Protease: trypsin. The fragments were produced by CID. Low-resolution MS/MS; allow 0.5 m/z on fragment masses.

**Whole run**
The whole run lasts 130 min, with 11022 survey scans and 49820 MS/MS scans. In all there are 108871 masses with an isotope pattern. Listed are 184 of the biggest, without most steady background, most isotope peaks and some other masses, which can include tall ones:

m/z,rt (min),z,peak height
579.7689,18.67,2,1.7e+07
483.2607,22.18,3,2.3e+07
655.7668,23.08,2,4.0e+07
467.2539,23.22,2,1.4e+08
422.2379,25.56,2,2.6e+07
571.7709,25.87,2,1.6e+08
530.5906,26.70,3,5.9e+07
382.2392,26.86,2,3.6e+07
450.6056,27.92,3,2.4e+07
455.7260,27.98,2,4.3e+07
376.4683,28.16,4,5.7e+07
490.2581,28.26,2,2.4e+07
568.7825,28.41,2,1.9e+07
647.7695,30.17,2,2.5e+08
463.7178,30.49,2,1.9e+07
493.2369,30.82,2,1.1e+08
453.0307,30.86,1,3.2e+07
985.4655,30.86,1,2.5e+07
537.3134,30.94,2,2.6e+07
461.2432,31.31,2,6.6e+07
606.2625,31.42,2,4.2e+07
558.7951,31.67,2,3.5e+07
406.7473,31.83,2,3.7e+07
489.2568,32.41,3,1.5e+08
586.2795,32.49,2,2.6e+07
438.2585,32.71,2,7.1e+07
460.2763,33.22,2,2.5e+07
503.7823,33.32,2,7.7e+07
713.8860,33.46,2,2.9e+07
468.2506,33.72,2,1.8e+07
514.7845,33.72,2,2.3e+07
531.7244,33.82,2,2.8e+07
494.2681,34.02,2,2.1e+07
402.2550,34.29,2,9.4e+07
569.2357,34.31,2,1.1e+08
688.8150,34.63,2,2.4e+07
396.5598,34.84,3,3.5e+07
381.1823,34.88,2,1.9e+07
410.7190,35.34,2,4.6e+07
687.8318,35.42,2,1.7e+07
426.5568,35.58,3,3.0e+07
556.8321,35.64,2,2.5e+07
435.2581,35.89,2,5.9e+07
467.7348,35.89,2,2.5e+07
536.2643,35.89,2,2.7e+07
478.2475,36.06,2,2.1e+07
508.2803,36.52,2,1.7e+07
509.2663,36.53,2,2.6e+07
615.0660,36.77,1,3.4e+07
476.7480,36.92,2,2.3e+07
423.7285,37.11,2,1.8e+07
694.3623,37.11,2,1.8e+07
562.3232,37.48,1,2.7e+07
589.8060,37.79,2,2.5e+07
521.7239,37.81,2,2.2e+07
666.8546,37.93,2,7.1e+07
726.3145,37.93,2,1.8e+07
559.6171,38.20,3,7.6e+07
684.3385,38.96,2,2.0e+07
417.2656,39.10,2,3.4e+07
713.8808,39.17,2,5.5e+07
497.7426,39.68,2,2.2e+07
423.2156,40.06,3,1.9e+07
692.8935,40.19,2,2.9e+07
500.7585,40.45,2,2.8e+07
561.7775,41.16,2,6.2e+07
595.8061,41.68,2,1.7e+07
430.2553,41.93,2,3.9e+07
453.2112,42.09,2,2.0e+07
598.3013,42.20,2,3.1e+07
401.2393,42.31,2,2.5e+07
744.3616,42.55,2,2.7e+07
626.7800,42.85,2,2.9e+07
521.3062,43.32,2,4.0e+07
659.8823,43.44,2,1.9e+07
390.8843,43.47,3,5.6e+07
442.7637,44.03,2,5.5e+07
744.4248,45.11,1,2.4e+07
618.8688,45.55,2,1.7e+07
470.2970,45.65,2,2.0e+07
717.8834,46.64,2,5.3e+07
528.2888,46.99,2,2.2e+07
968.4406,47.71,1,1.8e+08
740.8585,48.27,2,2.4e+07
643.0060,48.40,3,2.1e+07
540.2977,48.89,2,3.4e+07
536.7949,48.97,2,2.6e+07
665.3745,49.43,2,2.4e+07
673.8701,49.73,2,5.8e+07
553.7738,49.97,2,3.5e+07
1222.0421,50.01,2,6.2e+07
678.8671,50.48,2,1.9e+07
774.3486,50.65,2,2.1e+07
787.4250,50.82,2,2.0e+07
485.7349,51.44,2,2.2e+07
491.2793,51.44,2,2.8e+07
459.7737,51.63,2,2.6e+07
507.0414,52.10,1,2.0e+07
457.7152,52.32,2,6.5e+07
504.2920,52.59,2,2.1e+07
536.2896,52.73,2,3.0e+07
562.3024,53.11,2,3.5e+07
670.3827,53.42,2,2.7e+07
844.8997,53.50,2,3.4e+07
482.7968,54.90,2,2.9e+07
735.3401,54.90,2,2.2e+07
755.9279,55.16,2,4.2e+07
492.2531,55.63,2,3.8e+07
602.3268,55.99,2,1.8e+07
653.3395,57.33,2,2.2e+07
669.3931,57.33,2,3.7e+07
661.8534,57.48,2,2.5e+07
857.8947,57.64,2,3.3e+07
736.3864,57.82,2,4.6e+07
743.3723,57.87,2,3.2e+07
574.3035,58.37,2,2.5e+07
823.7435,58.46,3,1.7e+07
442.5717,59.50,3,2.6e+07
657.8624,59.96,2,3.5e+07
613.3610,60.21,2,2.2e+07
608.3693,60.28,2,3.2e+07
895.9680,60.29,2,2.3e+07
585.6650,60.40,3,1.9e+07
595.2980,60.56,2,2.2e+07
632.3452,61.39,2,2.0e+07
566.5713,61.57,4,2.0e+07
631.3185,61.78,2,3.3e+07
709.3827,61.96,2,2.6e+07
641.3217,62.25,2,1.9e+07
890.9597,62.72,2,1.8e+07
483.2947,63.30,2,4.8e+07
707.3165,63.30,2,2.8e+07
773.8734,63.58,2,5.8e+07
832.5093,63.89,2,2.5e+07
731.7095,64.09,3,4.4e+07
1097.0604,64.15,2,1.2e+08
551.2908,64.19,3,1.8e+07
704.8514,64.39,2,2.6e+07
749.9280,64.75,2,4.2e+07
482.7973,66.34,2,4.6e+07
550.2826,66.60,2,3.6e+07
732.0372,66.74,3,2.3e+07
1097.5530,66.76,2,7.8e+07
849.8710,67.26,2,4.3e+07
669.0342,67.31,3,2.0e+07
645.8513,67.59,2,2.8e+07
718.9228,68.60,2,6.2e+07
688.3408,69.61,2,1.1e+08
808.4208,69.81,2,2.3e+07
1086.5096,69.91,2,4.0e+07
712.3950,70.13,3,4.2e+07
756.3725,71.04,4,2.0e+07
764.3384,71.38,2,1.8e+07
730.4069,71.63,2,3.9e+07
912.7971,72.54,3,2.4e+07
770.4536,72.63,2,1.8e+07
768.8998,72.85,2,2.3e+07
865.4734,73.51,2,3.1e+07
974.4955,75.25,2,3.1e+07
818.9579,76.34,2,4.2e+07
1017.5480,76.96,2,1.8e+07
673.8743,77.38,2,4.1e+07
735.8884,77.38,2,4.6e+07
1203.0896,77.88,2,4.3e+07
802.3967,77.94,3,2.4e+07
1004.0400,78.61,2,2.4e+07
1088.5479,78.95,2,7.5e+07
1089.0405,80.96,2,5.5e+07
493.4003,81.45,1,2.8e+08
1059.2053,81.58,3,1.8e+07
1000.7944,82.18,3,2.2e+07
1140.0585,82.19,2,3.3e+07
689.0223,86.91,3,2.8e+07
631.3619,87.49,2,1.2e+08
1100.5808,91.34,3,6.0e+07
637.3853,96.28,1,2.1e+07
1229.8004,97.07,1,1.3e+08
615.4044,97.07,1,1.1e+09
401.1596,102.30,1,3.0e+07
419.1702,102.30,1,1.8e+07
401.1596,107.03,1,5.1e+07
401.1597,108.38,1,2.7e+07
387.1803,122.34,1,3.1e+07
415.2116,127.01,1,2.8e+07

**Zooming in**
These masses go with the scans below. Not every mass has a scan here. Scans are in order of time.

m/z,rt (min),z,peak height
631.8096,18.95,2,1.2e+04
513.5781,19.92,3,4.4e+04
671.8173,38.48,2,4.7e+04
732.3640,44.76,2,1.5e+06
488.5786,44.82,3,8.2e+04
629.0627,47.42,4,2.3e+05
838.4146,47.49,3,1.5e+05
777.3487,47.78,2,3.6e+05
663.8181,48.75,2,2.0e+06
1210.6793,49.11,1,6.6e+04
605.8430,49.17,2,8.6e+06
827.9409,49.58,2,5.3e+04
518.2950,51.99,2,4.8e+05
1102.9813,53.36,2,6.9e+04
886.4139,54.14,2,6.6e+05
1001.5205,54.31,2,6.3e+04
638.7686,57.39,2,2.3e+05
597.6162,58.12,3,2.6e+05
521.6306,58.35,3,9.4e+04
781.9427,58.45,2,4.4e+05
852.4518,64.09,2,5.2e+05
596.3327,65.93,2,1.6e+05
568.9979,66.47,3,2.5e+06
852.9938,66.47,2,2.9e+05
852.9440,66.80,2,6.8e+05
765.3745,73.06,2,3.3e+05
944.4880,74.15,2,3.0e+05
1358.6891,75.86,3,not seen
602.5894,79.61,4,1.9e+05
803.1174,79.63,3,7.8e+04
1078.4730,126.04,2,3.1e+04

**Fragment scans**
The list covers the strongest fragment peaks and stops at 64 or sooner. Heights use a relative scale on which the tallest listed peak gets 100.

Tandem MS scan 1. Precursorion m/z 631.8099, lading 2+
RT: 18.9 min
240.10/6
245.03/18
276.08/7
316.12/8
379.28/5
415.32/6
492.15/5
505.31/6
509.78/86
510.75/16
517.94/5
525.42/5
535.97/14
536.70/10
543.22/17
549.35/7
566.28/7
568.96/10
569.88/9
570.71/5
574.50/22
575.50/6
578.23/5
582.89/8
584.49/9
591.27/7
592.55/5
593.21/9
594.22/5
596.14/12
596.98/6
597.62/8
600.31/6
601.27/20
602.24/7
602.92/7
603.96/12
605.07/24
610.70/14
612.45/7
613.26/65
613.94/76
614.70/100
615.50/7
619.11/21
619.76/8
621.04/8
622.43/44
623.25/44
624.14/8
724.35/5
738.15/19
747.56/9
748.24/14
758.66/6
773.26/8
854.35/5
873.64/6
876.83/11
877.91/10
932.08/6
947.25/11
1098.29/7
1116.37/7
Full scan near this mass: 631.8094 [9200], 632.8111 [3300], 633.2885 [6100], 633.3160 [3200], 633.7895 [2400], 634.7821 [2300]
Sequence: DEAAEKETLEK
Confidence in the match: 0.99
Peaks accounted for: 509.78 y9++, 622.43 precursor-H2O++, 574.50 y10++, 619.11 y5, 601.27 y5-H2O, 245.03 b2, 947.25 y8, 747.56 y6, 773.26 b7, 316.12 b3, 1116.37 b10, 276.08 y2

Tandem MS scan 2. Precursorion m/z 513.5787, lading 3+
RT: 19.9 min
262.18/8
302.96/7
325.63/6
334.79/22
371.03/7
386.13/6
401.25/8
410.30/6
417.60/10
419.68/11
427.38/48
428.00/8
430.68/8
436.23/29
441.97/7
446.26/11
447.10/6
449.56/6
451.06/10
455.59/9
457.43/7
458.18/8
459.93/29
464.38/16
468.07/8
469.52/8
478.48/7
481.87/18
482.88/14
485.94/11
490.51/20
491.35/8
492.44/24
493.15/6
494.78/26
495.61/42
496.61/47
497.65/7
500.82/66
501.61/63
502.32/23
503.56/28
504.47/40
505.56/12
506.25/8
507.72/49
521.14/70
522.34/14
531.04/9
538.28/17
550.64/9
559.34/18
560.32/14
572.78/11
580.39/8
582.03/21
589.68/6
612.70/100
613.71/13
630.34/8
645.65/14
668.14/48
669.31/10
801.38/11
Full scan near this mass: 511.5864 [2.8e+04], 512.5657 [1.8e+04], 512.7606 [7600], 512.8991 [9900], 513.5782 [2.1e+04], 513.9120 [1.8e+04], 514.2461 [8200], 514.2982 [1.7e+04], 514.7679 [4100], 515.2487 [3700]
Sequence: KASNSAPGSAFGSDSR
Confidence in the match: 0.99
Peaks accounted for: 521.14 y5, 500.82 b11-H2O++, 507.72 precursor-H2O+++, 427.38 b10-H2O++, 668.14 y6, 436.23 b10++, 334.79 y6++, 582.03 b13++, 559.34 b6, 538.28 b12++, 464.38 y4, 522.34 y5 isotope, 669.31 y6 isotope, 262.18 y2, 401.25 b4

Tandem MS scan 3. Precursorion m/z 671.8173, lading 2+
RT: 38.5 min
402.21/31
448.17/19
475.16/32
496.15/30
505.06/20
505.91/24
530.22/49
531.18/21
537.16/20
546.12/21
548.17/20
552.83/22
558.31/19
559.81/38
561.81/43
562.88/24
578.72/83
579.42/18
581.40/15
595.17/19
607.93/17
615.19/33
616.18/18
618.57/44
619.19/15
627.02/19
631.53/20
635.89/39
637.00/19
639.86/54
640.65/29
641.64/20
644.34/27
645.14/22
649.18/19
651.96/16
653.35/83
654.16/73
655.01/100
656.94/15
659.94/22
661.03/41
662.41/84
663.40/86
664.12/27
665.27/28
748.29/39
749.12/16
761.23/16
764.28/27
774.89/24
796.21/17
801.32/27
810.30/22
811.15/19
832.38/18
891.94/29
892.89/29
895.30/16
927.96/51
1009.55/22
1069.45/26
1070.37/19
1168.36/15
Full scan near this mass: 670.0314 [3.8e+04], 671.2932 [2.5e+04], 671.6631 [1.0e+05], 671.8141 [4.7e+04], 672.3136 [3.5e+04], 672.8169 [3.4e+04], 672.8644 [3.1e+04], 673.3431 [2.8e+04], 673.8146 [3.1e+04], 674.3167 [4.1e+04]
Sequence: YGLNM[Oxidation]SMQNIR
Confidence in the match: 0.99
Peaks accounted for: 662.41 precursor-H2O++, 530.22 y4, 561.81 y9++, 661.03 y5, 748.29 y6, 402.21 y3, 665.27 b6-NH3, 664.12 b6-H2O, 1009.55 y8, 531.18 y4 isotope, 448.17 b4, 595.17 b5, 796.21 b7-NH3, 895.30 y7, 749.12 y6 isotope, 1168.36 b10

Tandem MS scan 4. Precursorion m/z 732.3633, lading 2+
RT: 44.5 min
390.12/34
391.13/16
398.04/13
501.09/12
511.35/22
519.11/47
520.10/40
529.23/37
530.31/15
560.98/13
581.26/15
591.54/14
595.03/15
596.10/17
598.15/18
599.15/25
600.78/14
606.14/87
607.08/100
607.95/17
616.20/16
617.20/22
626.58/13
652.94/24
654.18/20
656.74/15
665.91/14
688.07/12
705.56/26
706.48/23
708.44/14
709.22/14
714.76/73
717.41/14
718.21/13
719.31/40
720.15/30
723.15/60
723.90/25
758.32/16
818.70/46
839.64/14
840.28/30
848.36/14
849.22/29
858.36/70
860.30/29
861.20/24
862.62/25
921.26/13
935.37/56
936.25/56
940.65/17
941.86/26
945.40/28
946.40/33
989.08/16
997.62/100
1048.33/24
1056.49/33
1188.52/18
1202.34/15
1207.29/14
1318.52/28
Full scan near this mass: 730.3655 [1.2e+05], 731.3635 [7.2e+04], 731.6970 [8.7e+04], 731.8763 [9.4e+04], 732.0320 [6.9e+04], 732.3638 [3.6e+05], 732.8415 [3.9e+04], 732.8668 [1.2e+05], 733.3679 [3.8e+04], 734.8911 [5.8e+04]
Sequence: SAVSALSEISENEK
Confidence in the match: 0.99
Peaks accounted for: 606.14 y5, 858.36 b9, 723.15 precursor-H2O++, 935.37 y8, 519.11 y4, 719.31 y6, 529.23 b6, 390.12 y3, 1056.49 b11-H2O, 840.28 b9-H2O, 945.40 b10, 1048.33 y9, 598.15 b7-H2O, 1188.52 b12, 616.20 b7, 530.31 b6 isotope, 848.36 y7, 398.04 b5-H2O

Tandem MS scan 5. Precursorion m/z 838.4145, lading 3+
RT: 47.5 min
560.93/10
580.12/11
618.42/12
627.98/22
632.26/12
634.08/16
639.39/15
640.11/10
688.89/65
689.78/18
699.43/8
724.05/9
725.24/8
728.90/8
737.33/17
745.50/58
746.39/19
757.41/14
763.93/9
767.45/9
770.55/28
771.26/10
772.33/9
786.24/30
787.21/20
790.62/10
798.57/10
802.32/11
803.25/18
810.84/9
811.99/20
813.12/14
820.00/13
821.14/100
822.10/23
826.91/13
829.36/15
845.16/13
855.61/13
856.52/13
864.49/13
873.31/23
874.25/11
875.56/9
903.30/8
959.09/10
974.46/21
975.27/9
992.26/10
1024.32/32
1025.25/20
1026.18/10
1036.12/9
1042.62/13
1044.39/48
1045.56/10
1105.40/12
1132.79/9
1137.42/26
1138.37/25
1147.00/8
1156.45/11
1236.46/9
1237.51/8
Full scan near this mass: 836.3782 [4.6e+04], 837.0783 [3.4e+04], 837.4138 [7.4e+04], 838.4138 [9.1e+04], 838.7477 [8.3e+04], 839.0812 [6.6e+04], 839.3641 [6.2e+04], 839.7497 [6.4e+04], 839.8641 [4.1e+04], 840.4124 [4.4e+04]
Sequence: HGHVDYDTVPGVVYTSPEVASVGK
Confidence in the match: 0.90
Peaks accounted for: 821.14 b15++, 688.89 b13++, 745.50 y15++, 1024.32 b9, 786.24 y8, 1137.42 y11, 873.31 y9, 974.46 y10, 1025.25 b9 isotope, 639.39 b12++, 864.49 b16++, 874.25 y9 isotope, 975.27 y10 isotope, 1236.46 y12, 1237.51 y12 isotope

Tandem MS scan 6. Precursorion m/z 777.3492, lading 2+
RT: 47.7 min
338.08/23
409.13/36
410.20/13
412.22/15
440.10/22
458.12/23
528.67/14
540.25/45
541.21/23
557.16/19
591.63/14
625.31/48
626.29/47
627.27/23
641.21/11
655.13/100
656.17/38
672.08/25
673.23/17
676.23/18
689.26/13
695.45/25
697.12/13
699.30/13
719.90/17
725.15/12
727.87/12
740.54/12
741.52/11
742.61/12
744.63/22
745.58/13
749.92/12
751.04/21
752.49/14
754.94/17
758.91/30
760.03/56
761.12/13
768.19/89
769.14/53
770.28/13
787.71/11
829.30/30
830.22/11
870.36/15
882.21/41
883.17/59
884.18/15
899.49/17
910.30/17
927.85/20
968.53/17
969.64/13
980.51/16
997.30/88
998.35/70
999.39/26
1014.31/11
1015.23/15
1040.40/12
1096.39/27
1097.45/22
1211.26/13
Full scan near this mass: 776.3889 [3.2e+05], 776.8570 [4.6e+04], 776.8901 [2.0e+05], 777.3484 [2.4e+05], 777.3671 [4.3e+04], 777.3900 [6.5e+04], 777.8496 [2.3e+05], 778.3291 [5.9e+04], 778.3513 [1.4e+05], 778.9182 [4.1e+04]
Sequence: VGADDVDNIDMAYR
Confidence in the match: 0.99
Peaks accounted for: 655.13 y5, 997.30 y8, 998.35 y8 isotope, 540.25 y4, 882.21 y7, 656.17 y5 isotope, 409.13 y3, 1096.39 y9, 672.08 b7, 458.12 b5, 338.08 y2, 1097.45 y9 isotope, 440.10 b5-H2O, 557.16 b6, 699.30 y12++, 410.20 y3 isotope, 727.87 y13++, 1014.31 b10

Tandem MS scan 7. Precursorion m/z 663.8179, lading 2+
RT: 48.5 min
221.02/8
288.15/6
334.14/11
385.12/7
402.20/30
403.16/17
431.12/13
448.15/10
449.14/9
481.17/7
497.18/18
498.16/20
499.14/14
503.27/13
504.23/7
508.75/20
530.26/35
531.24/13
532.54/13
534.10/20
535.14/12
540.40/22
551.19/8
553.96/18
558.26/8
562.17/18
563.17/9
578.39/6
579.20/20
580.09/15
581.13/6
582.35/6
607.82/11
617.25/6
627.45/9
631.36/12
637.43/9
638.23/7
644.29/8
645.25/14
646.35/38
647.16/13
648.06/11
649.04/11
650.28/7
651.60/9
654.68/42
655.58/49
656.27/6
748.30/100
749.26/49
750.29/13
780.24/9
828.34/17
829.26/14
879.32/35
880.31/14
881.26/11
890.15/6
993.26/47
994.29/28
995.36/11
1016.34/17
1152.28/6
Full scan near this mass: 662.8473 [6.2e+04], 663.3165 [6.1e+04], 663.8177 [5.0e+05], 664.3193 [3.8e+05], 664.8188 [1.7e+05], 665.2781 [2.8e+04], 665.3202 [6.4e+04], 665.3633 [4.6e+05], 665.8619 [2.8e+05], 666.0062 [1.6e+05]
Against scan 3, this peptide measures about 16.00 Da lighter. The peaks in common include that scan's b4, y3, y4 and y6. Moved by the same mass, divided by the ion's charge: that scan's b5 to 579.20, y7 to 879.32, y8 to 993.26, y9++ to 553.96.
Sequence: YGLNMSMQNIR
Confidence in the match: 0.99
Peaks accounted for: 748.30 y6, 749.26 y6 isotope, 655.58 precursor-NH3++, 993.26 y8, 654.68 precursor-H2O++, 530.26 y4, 879.32 y7, 402.20 y3, 994.29 y8 isotope, 579.20 b5, 553.96 y9++, 562.17 b5-NH3, 497.18 y8++, 880.31 y7 isotope, 531.24 y4 isotope, 431.12 b4-NH3, 334.14 b3, 448.15 b4, 780.24 b7-NH3, 221.02 b2, 644.29 y5-NH3, 551.19 a5, 385.12 y3-NH3, 288.15 y2

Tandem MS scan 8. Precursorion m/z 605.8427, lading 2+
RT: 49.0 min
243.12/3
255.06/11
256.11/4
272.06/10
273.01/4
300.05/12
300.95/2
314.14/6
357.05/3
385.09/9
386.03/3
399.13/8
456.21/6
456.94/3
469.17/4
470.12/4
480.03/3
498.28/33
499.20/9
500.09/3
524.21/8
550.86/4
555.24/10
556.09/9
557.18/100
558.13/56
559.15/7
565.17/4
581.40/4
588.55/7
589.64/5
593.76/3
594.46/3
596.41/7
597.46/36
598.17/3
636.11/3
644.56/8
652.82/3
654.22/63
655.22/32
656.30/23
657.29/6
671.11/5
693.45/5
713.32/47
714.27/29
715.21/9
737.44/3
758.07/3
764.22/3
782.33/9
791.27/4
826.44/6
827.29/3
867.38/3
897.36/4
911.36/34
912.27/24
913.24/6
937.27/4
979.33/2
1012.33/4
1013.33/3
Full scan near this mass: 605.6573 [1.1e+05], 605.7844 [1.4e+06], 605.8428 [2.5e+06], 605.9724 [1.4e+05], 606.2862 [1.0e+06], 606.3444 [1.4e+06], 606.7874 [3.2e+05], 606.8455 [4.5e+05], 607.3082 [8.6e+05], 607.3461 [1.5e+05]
Sequence: VVTEKVGDHVK
Confidence in the match: 0.98
Peaks accounted for: 557.18 b5, 654.22 y6, 713.32 b7, 911.36 y8, 498.28 y4, 655.22 y6 isotope, 912.27 y8 isotope, 656.30 b6, 300.05 b3, 555.24 y5, 272.06 a3, 499.20 y4 isotope, 782.33 y7, 657.29 b6 isotope

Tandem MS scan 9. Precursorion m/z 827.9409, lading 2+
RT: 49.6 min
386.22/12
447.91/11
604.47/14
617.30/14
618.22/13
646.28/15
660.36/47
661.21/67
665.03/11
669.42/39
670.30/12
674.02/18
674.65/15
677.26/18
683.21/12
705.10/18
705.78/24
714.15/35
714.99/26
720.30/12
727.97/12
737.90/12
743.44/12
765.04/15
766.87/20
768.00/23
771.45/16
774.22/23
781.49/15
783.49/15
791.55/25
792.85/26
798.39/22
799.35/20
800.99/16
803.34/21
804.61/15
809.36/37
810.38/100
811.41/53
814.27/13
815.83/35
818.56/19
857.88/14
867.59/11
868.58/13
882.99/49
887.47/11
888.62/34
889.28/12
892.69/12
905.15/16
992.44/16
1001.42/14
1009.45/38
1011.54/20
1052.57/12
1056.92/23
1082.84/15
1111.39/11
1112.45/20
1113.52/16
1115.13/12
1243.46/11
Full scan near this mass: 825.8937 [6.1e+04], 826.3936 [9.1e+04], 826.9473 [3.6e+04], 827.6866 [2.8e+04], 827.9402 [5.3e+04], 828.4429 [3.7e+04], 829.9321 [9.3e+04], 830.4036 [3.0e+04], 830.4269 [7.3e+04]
Sequence: NQVAQLLQVEQEQK
Confidence in the match: 0.60
Peaks accounted for: 661.21 y5, 888.62 y7, 1001.42 y8, 743.44 y6-NH3, 386.22 y3-H2O

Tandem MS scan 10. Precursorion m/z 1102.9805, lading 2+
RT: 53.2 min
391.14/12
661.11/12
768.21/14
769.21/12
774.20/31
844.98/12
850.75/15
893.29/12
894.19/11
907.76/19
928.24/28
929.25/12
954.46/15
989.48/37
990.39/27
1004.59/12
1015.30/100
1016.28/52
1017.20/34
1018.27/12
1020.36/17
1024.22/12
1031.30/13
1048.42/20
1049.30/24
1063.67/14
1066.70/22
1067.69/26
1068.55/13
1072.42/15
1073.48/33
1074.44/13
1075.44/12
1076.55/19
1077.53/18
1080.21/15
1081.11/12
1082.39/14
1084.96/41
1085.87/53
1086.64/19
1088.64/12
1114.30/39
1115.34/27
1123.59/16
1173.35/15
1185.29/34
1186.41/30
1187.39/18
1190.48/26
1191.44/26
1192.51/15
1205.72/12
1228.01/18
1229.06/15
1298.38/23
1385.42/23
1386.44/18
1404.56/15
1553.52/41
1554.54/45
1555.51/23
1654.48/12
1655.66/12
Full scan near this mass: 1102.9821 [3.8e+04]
Sequence: NLYC[Carbamidomethyl]TPASLAVSC[Carbamidomethyl]SSMQC[Carbamidomethyl]R
Confidence in the match: 0.99
Peaks accounted for: 1015.30 y8, 1016.28 y8 isotope, 1554.54 y14 isotope, 1553.52 y14, 1114.30 y9, 989.48 y17++, 1185.29 y10, 1186.41 y10 isotope, 928.24 y7, 1115.34 y9 isotope, 1190.48 b11, 1298.38 y11, 1385.42 y12, 907.76 y16++, 1386.44 y12 isotope, 1020.36 b9, 1173.35 b11-NH3, 768.21 y6, 391.14 b3, 929.25 y7 isotope, 1655.66 y15 isotope, 1654.48 y15

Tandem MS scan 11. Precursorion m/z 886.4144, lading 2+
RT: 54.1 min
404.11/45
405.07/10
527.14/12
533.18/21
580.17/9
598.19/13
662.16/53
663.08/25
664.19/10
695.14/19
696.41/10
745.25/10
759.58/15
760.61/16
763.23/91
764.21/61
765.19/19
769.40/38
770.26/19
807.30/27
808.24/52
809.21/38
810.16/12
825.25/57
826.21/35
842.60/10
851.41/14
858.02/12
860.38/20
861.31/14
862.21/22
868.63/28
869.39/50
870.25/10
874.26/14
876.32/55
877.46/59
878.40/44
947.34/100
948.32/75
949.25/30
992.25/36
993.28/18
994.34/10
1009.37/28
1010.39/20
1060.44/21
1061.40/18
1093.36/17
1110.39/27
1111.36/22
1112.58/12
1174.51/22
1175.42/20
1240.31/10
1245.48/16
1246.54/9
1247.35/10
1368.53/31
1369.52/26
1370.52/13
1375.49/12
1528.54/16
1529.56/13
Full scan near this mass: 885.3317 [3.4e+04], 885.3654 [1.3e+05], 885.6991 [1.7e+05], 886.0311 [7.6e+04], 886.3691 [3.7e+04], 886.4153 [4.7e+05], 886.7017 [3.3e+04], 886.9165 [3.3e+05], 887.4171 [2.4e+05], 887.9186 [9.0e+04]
Sequence: SFYEANLALTEEC[Carbamidomethyl]PK
Confidence in the match: 0.99
Peaks accounted for: 947.34 y8, 763.23 y6, 948.32 y8 isotope, 877.46 precursor-H2O++, 825.25 b7, 876.32 y7, 662.16 y5, 808.24 b7-NH3, 404.11 y3, 769.40 y13++, 826.21 b7 isotope, 1368.53 b12, 1009.37 b9, 807.30 b7-H2O, 1110.39 b10, 1369.52 b12 isotope, 663.08 y5 isotope, 1111.36 b10 isotope, 1174.51 y10, 533.18 y4, 1060.44 y9, 1010.39 b9 isotope, 695.14 b6-NH3, 1061.40 y9 isotope, 1093.36 b10-NH3, 1528.54 b13, 1245.48 y11, 598.19 b5, 1529.56 b13 isotope, 527.14 b4, 405.07 y3 isotope, 745.25 y6-H2O, 1246.54 y11 isotope, 580.17 b5-H2O

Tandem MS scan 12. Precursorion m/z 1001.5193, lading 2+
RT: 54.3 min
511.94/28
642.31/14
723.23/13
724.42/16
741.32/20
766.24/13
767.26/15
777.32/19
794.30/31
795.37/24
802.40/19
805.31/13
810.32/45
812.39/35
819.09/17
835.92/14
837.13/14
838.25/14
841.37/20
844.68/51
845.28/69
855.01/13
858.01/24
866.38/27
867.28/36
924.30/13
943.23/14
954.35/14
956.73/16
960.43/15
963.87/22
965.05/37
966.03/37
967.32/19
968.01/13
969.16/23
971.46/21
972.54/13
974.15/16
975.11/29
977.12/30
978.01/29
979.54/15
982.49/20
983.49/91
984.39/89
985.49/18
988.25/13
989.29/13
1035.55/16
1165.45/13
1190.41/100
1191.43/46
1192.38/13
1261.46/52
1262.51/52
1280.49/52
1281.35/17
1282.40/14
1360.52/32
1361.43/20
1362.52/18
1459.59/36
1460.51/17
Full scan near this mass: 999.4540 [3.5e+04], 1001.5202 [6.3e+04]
Sequence: TTNLIVVAPETVAESQSDK
Confidence in the match: 0.60
Peaks accounted for: 1190.41 y11, 845.28 y8-H2O, 1261.46 y12, 1191.43 y11 isotope, 1459.59 y14, 812.39 b8, 1360.52 y13, 794.30 b8-H2O, 1361.43 y13 isotope, 741.32 b7, 1460.51 y14 isotope, 642.31 b6, 723.23 b7-H2O

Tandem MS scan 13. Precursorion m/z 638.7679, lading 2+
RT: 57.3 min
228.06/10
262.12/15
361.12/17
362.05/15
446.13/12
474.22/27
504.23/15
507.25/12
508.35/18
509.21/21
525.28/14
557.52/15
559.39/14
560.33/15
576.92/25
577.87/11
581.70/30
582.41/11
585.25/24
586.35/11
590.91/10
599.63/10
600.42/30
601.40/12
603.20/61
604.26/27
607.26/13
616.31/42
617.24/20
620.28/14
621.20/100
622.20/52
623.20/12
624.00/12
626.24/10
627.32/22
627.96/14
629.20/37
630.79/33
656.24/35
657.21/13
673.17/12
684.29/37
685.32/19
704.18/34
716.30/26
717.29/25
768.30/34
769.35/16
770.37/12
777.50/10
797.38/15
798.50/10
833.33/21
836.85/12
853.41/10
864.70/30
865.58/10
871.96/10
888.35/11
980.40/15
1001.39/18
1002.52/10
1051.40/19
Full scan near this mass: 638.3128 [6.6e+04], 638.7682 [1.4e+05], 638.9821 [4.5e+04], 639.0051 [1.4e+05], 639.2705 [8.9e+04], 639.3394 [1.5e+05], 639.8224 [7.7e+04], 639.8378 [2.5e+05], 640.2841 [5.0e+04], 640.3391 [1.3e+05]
Sequence: MDDFFPYADR
Confidence in the match: 0.90
Peaks accounted for: 621.20 y5, 622.20 y5 isotope, 656.24 b5, 768.30 y6, 509.21 b4, 361.12 y3, 769.35 y6 isotope, 657.21 b5 isotope

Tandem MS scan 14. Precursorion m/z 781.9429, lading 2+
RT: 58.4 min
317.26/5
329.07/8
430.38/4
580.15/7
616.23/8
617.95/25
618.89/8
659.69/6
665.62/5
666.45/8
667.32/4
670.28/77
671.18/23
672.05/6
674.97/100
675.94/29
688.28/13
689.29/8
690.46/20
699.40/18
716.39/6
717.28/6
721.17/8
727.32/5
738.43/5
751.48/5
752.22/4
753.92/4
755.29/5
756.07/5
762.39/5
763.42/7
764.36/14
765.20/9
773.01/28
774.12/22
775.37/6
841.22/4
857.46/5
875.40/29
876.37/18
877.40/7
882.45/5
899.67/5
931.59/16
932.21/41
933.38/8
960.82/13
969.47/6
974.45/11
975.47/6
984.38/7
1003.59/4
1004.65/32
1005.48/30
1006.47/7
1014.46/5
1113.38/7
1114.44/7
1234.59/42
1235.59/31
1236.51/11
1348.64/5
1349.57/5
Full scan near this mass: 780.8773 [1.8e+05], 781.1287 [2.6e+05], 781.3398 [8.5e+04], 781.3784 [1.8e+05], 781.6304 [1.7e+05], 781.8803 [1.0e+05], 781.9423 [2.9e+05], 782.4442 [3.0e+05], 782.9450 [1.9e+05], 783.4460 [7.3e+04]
Sequence: TLNPYVTGTSVIGIK
Confidence in the match: 0.99
Peaks accounted for: 674.97 y13++, 670.28 b6-H2O, 1234.59 y12, 1235.59 y12 isotope, 875.40 y9, 773.01 precursor-H2O++, 617.95 y12++, 876.37 y9 isotope, 699.40 y7-H2O, 688.28 b6, 974.45 y10, 616.23 y6, 329.07 b3, 975.47 y10 isotope, 1348.64 y13, 317.26 y3, 1349.57 y13 isotope, 857.46 y9-H2O

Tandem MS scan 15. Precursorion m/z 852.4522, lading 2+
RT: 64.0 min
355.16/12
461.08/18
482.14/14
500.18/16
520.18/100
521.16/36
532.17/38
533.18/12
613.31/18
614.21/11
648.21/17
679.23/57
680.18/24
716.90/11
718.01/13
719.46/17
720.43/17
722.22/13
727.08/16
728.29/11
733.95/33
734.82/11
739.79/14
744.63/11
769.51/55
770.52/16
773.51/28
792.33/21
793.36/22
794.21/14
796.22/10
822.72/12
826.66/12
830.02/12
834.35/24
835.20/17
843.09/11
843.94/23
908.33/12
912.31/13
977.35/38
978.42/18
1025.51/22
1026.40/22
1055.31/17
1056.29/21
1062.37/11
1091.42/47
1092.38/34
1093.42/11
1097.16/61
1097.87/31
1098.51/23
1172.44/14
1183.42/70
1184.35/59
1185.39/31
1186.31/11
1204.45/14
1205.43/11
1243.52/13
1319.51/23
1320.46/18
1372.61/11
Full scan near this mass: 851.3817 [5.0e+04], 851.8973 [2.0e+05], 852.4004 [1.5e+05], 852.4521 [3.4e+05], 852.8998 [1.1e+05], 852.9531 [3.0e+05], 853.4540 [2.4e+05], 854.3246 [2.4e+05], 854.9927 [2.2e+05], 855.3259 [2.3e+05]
Sequence: SALLDINGQIFAEQGK
Confidence in the match: 0.99
Peaks accounted for: 679.23 y6, 1091.42 y10, 977.35 y9, 532.17 y5, 1092.38 y10 isotope, 773.51 y14++, 680.18 y6 isotope, 1319.51 y12, 1025.51 b10, 792.33 y7, 1320.46 y12 isotope, 613.31 b6, 978.42 y9 isotope, 461.08 y4, 500.18 b5, 1204.45 y11, 1172.44 b11, 482.14 b5-H2O, 1243.52 b12, 912.31 b9, 533.18 y5 isotope, 1205.43 y11 isotope, 716.90 y13++, 1372.61 b13

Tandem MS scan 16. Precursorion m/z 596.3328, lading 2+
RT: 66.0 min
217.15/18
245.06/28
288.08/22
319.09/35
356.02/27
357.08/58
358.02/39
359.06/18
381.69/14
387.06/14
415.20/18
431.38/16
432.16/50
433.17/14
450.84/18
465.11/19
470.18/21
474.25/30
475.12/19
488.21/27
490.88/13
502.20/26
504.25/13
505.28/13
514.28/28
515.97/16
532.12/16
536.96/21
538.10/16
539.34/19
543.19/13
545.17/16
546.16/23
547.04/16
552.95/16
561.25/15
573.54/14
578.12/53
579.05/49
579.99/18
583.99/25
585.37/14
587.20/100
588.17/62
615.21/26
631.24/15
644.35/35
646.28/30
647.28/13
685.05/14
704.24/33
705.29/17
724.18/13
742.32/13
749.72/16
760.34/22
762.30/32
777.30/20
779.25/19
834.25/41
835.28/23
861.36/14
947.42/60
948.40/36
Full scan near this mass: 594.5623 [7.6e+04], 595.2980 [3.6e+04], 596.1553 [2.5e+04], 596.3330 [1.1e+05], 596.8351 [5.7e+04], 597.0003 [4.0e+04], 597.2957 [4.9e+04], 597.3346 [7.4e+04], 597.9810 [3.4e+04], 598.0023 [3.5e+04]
Sequence: LMLGMTILGSR
Confidence in the match: 0.99
Peaks accounted for: 587.20 precursor-H2O++, 947.42 y9, 432.16 y4, 834.25 y8, 948.40 y9 isotope, 319.09 y3, 474.25 y9++, 646.28 y6, 245.06 b2, 546.16 b5, 835.28 y8 isotope, 760.34 b7, 777.30 y7, 415.20 b4, 545.17 y5, 433.17 y4 isotope, 387.06 a4, 742.32 b7-H2O

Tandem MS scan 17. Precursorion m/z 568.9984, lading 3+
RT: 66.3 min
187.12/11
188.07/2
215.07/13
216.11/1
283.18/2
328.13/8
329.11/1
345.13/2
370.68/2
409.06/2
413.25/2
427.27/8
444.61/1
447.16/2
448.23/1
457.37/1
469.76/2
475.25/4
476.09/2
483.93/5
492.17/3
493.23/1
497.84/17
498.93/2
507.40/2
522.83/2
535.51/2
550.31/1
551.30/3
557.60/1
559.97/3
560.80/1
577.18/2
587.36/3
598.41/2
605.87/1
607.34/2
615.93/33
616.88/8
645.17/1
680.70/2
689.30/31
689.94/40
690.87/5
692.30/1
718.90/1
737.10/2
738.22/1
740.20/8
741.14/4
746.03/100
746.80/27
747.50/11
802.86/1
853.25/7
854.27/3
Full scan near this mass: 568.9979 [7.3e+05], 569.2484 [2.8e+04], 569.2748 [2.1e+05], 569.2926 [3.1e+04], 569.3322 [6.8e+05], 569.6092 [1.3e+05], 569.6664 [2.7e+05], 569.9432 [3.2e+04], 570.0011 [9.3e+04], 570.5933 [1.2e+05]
Sequence: TLLFGERPVTVFGIR
Confidence in the match: 0.99
Peaks accounted for: 746.03 y13++, 615.93 y11++, 689.30 y12++, 497.84 y13+++, 215.07 b2, 187.12 a2, 587.36 y10++, 492.17 y4, 507.40 b9++, 493.23 y4 isotope

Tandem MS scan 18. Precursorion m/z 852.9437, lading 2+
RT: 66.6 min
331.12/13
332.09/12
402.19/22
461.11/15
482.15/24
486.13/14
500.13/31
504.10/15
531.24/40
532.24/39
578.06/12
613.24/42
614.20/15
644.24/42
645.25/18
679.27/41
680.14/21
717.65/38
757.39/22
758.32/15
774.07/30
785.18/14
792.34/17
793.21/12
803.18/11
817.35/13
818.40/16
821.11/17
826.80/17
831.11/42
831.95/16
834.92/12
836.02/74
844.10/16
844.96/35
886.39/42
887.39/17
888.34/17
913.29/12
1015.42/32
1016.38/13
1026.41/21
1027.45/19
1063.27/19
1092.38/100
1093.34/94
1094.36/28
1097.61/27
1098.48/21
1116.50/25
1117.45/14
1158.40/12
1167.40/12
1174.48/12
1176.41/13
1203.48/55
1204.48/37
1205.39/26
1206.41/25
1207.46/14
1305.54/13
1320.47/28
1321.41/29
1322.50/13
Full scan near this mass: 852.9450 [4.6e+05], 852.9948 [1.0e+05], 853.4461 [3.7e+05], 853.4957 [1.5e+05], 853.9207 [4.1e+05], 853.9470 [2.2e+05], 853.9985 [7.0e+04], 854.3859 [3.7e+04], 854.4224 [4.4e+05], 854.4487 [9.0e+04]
Relative to scan 15, this peptide measures about 0.98 Da heavier. The peaks in common include scan 15's b5, b6, y4, y6 and y7.
Sequence: SALLDIN[Deamidated]GQIFAEQGK
Confidence in the match: 0.90
Not ruled out: SALLDINGQ[Deamidated]IFAEQGK (0.05)
Peaks accounted for, assuming the first: 1092.38 y10, 613.24 b6, 679.27 y6, 717.65 y13++, 500.13 b5, 774.07 y14++, 1321.41 y12 isotope, 1320.47 y12, 482.15 b5-H2O, 1026.41 b10, 680.14 y6 isotope, 792.34 y7, 844.10 precursor-H2O++, 614.20 b6 isotope, 461.11 y4, 785.18 b8, 913.29 b9, 332.09 y3

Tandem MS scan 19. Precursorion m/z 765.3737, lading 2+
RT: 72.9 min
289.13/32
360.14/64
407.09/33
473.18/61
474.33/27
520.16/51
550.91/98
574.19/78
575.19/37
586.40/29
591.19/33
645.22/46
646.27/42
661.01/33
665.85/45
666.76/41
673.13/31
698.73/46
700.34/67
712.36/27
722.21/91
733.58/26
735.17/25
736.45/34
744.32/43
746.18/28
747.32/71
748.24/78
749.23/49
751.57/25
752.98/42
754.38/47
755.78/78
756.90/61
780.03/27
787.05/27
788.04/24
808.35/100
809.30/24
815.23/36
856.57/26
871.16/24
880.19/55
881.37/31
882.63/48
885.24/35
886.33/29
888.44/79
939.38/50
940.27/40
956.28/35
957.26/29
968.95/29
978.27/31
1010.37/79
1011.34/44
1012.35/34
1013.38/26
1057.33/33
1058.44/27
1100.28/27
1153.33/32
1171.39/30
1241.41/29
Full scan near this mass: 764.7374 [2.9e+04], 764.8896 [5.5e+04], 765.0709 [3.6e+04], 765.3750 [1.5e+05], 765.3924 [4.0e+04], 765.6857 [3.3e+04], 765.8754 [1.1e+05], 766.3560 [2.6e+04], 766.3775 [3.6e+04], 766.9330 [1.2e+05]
Sequence: DSGFIAMYATLANR
Confidence in the match: 0.99
Peaks accounted for: 808.35 y7, 722.21 b7, 1010.37 y9, 574.19 y5, 360.14 y3, 473.18 y4, 520.16 b5, 939.38 y8, 645.22 y6, 1011.34 y9 isotope, 575.19 y5 isotope, 885.24 b8, 956.28 b9, 591.19 b6, 407.09 b4, 1057.33 b10, 289.13 y2, 1241.41 b12, 474.33 y4 isotope, 1058.44 b10 isotope, 809.30 y7 isotope

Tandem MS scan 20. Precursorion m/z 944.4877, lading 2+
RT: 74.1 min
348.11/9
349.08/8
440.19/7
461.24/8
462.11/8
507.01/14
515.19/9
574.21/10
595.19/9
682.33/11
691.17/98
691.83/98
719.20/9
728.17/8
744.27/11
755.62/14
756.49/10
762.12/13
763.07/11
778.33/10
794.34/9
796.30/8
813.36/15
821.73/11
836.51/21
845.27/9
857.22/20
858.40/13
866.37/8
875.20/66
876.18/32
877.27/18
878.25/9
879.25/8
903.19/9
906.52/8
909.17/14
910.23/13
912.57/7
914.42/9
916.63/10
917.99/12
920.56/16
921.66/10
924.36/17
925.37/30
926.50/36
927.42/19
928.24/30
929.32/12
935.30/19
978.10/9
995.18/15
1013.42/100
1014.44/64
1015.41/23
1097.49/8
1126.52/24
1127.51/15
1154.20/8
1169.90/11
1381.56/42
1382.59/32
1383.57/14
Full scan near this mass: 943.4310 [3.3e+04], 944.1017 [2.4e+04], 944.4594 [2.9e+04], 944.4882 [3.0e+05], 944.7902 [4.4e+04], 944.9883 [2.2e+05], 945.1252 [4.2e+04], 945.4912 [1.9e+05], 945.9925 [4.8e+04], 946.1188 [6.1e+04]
Sequence: DFDEPGTLAPTGLLLGGSK
Confidence in the match: 0.99
Peaks accounted for: 1013.42 y11, 691.83 y15++, 875.20 b8, 1014.44 y11 isotope, 1381.56 y15, 876.18 b8 isotope, 1382.59 y15 isotope, 925.37 y10-NH3, 928.24 b9-H2O, 1126.52 y12, 857.22 b8-H2O, 935.30 precursor-H2O++, 924.36 y10-H2O, 1127.51 y12 isotope, 813.36 y17++, 507.01 b4, 858.40 b8-H2O isotope, 762.12 b7, 929.32 b9-H2O isotope, 744.27 y8, 574.21 y6, 845.27 y9, 348.11 y4, 461.24 y5

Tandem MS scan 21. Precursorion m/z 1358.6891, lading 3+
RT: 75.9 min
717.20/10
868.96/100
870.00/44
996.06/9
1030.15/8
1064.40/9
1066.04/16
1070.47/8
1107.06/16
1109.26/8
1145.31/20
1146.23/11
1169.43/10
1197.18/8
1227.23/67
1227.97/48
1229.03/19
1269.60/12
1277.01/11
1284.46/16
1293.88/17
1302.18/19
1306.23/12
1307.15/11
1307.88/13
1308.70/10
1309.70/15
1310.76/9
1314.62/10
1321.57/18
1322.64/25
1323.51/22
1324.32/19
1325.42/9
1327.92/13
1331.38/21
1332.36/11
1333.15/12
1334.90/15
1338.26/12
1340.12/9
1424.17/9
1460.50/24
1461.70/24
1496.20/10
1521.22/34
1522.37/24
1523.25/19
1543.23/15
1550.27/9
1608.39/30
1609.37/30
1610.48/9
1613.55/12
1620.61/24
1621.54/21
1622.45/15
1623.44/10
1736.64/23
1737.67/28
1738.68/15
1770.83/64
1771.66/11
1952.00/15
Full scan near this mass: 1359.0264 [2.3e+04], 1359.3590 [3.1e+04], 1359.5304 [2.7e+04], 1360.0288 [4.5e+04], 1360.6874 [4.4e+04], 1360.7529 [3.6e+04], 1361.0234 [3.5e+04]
Sequence: TLFGNEPTKPDYSAVPSAVFSQPPIGQVGLTEEQAIER via the M+1 peak
Confidence in the match: 0.55
Not ruled out: TLFGN[Deamidated]EPTKPDYSAVPSAVFSQPPIGQVGLTEEQAIER (0.05)
Peaks accounted for, assuming the first: 868.96 y16++, 1227.23 y23++, 1770.83 y33++, 1737.67 y16 isotope, 1322.64 b25++, 1620.61 b15, 1736.64 y16, 1621.54 b15 isotope, 1145.31 y10, 1952.00 y18, 1543.23 y29++, 1277.01 y24++, 1146.23 y10 isotope, 1169.43 b22++ or y22-H2O++

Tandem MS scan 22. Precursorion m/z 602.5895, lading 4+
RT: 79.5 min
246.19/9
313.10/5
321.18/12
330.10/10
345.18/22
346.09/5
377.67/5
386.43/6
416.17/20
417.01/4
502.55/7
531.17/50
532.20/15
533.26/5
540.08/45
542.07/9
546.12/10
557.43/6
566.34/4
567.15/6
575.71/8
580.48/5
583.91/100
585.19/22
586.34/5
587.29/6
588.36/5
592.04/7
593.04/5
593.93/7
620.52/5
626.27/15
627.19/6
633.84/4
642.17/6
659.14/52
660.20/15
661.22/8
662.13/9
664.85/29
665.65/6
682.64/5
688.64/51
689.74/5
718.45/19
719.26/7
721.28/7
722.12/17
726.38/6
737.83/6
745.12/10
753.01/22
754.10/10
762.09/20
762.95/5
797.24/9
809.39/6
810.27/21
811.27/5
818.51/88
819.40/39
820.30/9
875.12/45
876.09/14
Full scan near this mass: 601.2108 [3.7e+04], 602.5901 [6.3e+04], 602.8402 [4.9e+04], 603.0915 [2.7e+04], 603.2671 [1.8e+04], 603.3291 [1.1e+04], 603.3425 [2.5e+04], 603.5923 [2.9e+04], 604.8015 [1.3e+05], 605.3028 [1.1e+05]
Sequence: KLLEPFTHDQLLSLLQDAVAR
Confidence in the match: 0.99
Peaks accounted for: 583.91 b15+++, 818.51 b14++, 659.14 y6, 688.64 b18+++, 531.17 y5, 875.12 b15++, 664.85 b17+++, 345.18 y3, 753.01 b13-H2O++, 762.09 b13++, 416.17 y4, 718.45 b12++, 532.20 y5 isotope, 660.20 y6 isotope, 745.12 b20+++, 330.10 y6++, 546.12 b14+++, 662.13 b11++, 246.19 y2, 417.01 y4 isotope

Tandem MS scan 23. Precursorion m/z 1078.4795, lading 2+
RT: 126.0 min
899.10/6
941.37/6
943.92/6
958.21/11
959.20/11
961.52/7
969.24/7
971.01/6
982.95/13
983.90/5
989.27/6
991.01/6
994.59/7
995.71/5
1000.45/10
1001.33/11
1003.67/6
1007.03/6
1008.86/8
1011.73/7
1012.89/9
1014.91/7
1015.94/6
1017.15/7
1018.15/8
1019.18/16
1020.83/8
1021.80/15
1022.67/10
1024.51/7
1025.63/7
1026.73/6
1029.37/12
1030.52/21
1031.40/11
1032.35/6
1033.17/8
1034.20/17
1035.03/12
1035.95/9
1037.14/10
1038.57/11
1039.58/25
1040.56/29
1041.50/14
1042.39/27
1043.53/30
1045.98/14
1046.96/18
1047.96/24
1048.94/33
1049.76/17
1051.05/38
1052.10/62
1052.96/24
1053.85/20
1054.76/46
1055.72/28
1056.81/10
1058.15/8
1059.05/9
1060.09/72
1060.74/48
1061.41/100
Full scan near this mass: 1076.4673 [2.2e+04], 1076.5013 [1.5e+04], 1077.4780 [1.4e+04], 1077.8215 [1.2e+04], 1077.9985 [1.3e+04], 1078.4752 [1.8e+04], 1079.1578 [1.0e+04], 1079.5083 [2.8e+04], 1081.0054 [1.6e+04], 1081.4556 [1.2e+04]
Sequence: not identified

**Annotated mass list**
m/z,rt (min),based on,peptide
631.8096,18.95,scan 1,DEAAEKETLEK
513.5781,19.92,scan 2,KASNSAPGSAFGSDSR
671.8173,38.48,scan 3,YGLNM[Oxidation]SMQNIR
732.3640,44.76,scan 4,SAVSALSEISENEK
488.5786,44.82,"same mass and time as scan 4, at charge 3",SAVSALSEISENEK
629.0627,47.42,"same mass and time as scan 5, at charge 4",HGHVDYDTVPGVVYTSPEVASVGK
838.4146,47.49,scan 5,HGHVDYDTVPGVVYTSPEVASVGK
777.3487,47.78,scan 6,VGADDVDNIDMAYR
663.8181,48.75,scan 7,YGLNMSMQNIR
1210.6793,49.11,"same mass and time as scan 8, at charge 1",VVTEKVGDHVK
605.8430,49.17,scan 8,VVTEKVGDHVK
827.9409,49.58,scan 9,NQVAQLLQVEQEQK (uncertain)
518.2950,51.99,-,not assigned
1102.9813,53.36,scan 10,NLYC[Carbamidomethyl]TPASLAVSC[Carbamidomethyl]SSMQC[Carbamidomethyl]R
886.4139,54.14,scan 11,SFYEANLALTEEC[Carbamidomethyl]PK
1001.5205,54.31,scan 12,TTNLIVVAPETVAESQSDK (uncertain)
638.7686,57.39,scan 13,MDDFFPYADR
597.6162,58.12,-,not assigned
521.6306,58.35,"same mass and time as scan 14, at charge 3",TLNPYVTGTSVIGIK
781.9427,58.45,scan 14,TLNPYVTGTSVIGIK
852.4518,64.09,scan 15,SALLDINGQIFAEQGK
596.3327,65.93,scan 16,LMLGMTILGSR
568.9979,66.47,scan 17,TLLFGERPVTVFGIR
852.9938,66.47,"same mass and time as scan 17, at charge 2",TLLFGERPVTVFGIR
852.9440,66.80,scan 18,SALLDIN[Deamidated]GQIFAEQGK (site uncertain)
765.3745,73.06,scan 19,DSGFIAMYATLANR
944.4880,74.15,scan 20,DFDEPGTLAPTGLLLGGSK
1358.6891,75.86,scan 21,TLFGNEPTKPDYSAVPSAVFSQPPIGQVGLTEEQAIER via the M+1 peak (uncertain)
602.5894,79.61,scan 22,KLLEPFTHDQLLSLLQDAVAR
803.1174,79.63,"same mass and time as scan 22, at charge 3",KLLEPFTHDQLLSLLQDAVAR
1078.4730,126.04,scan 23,not assigned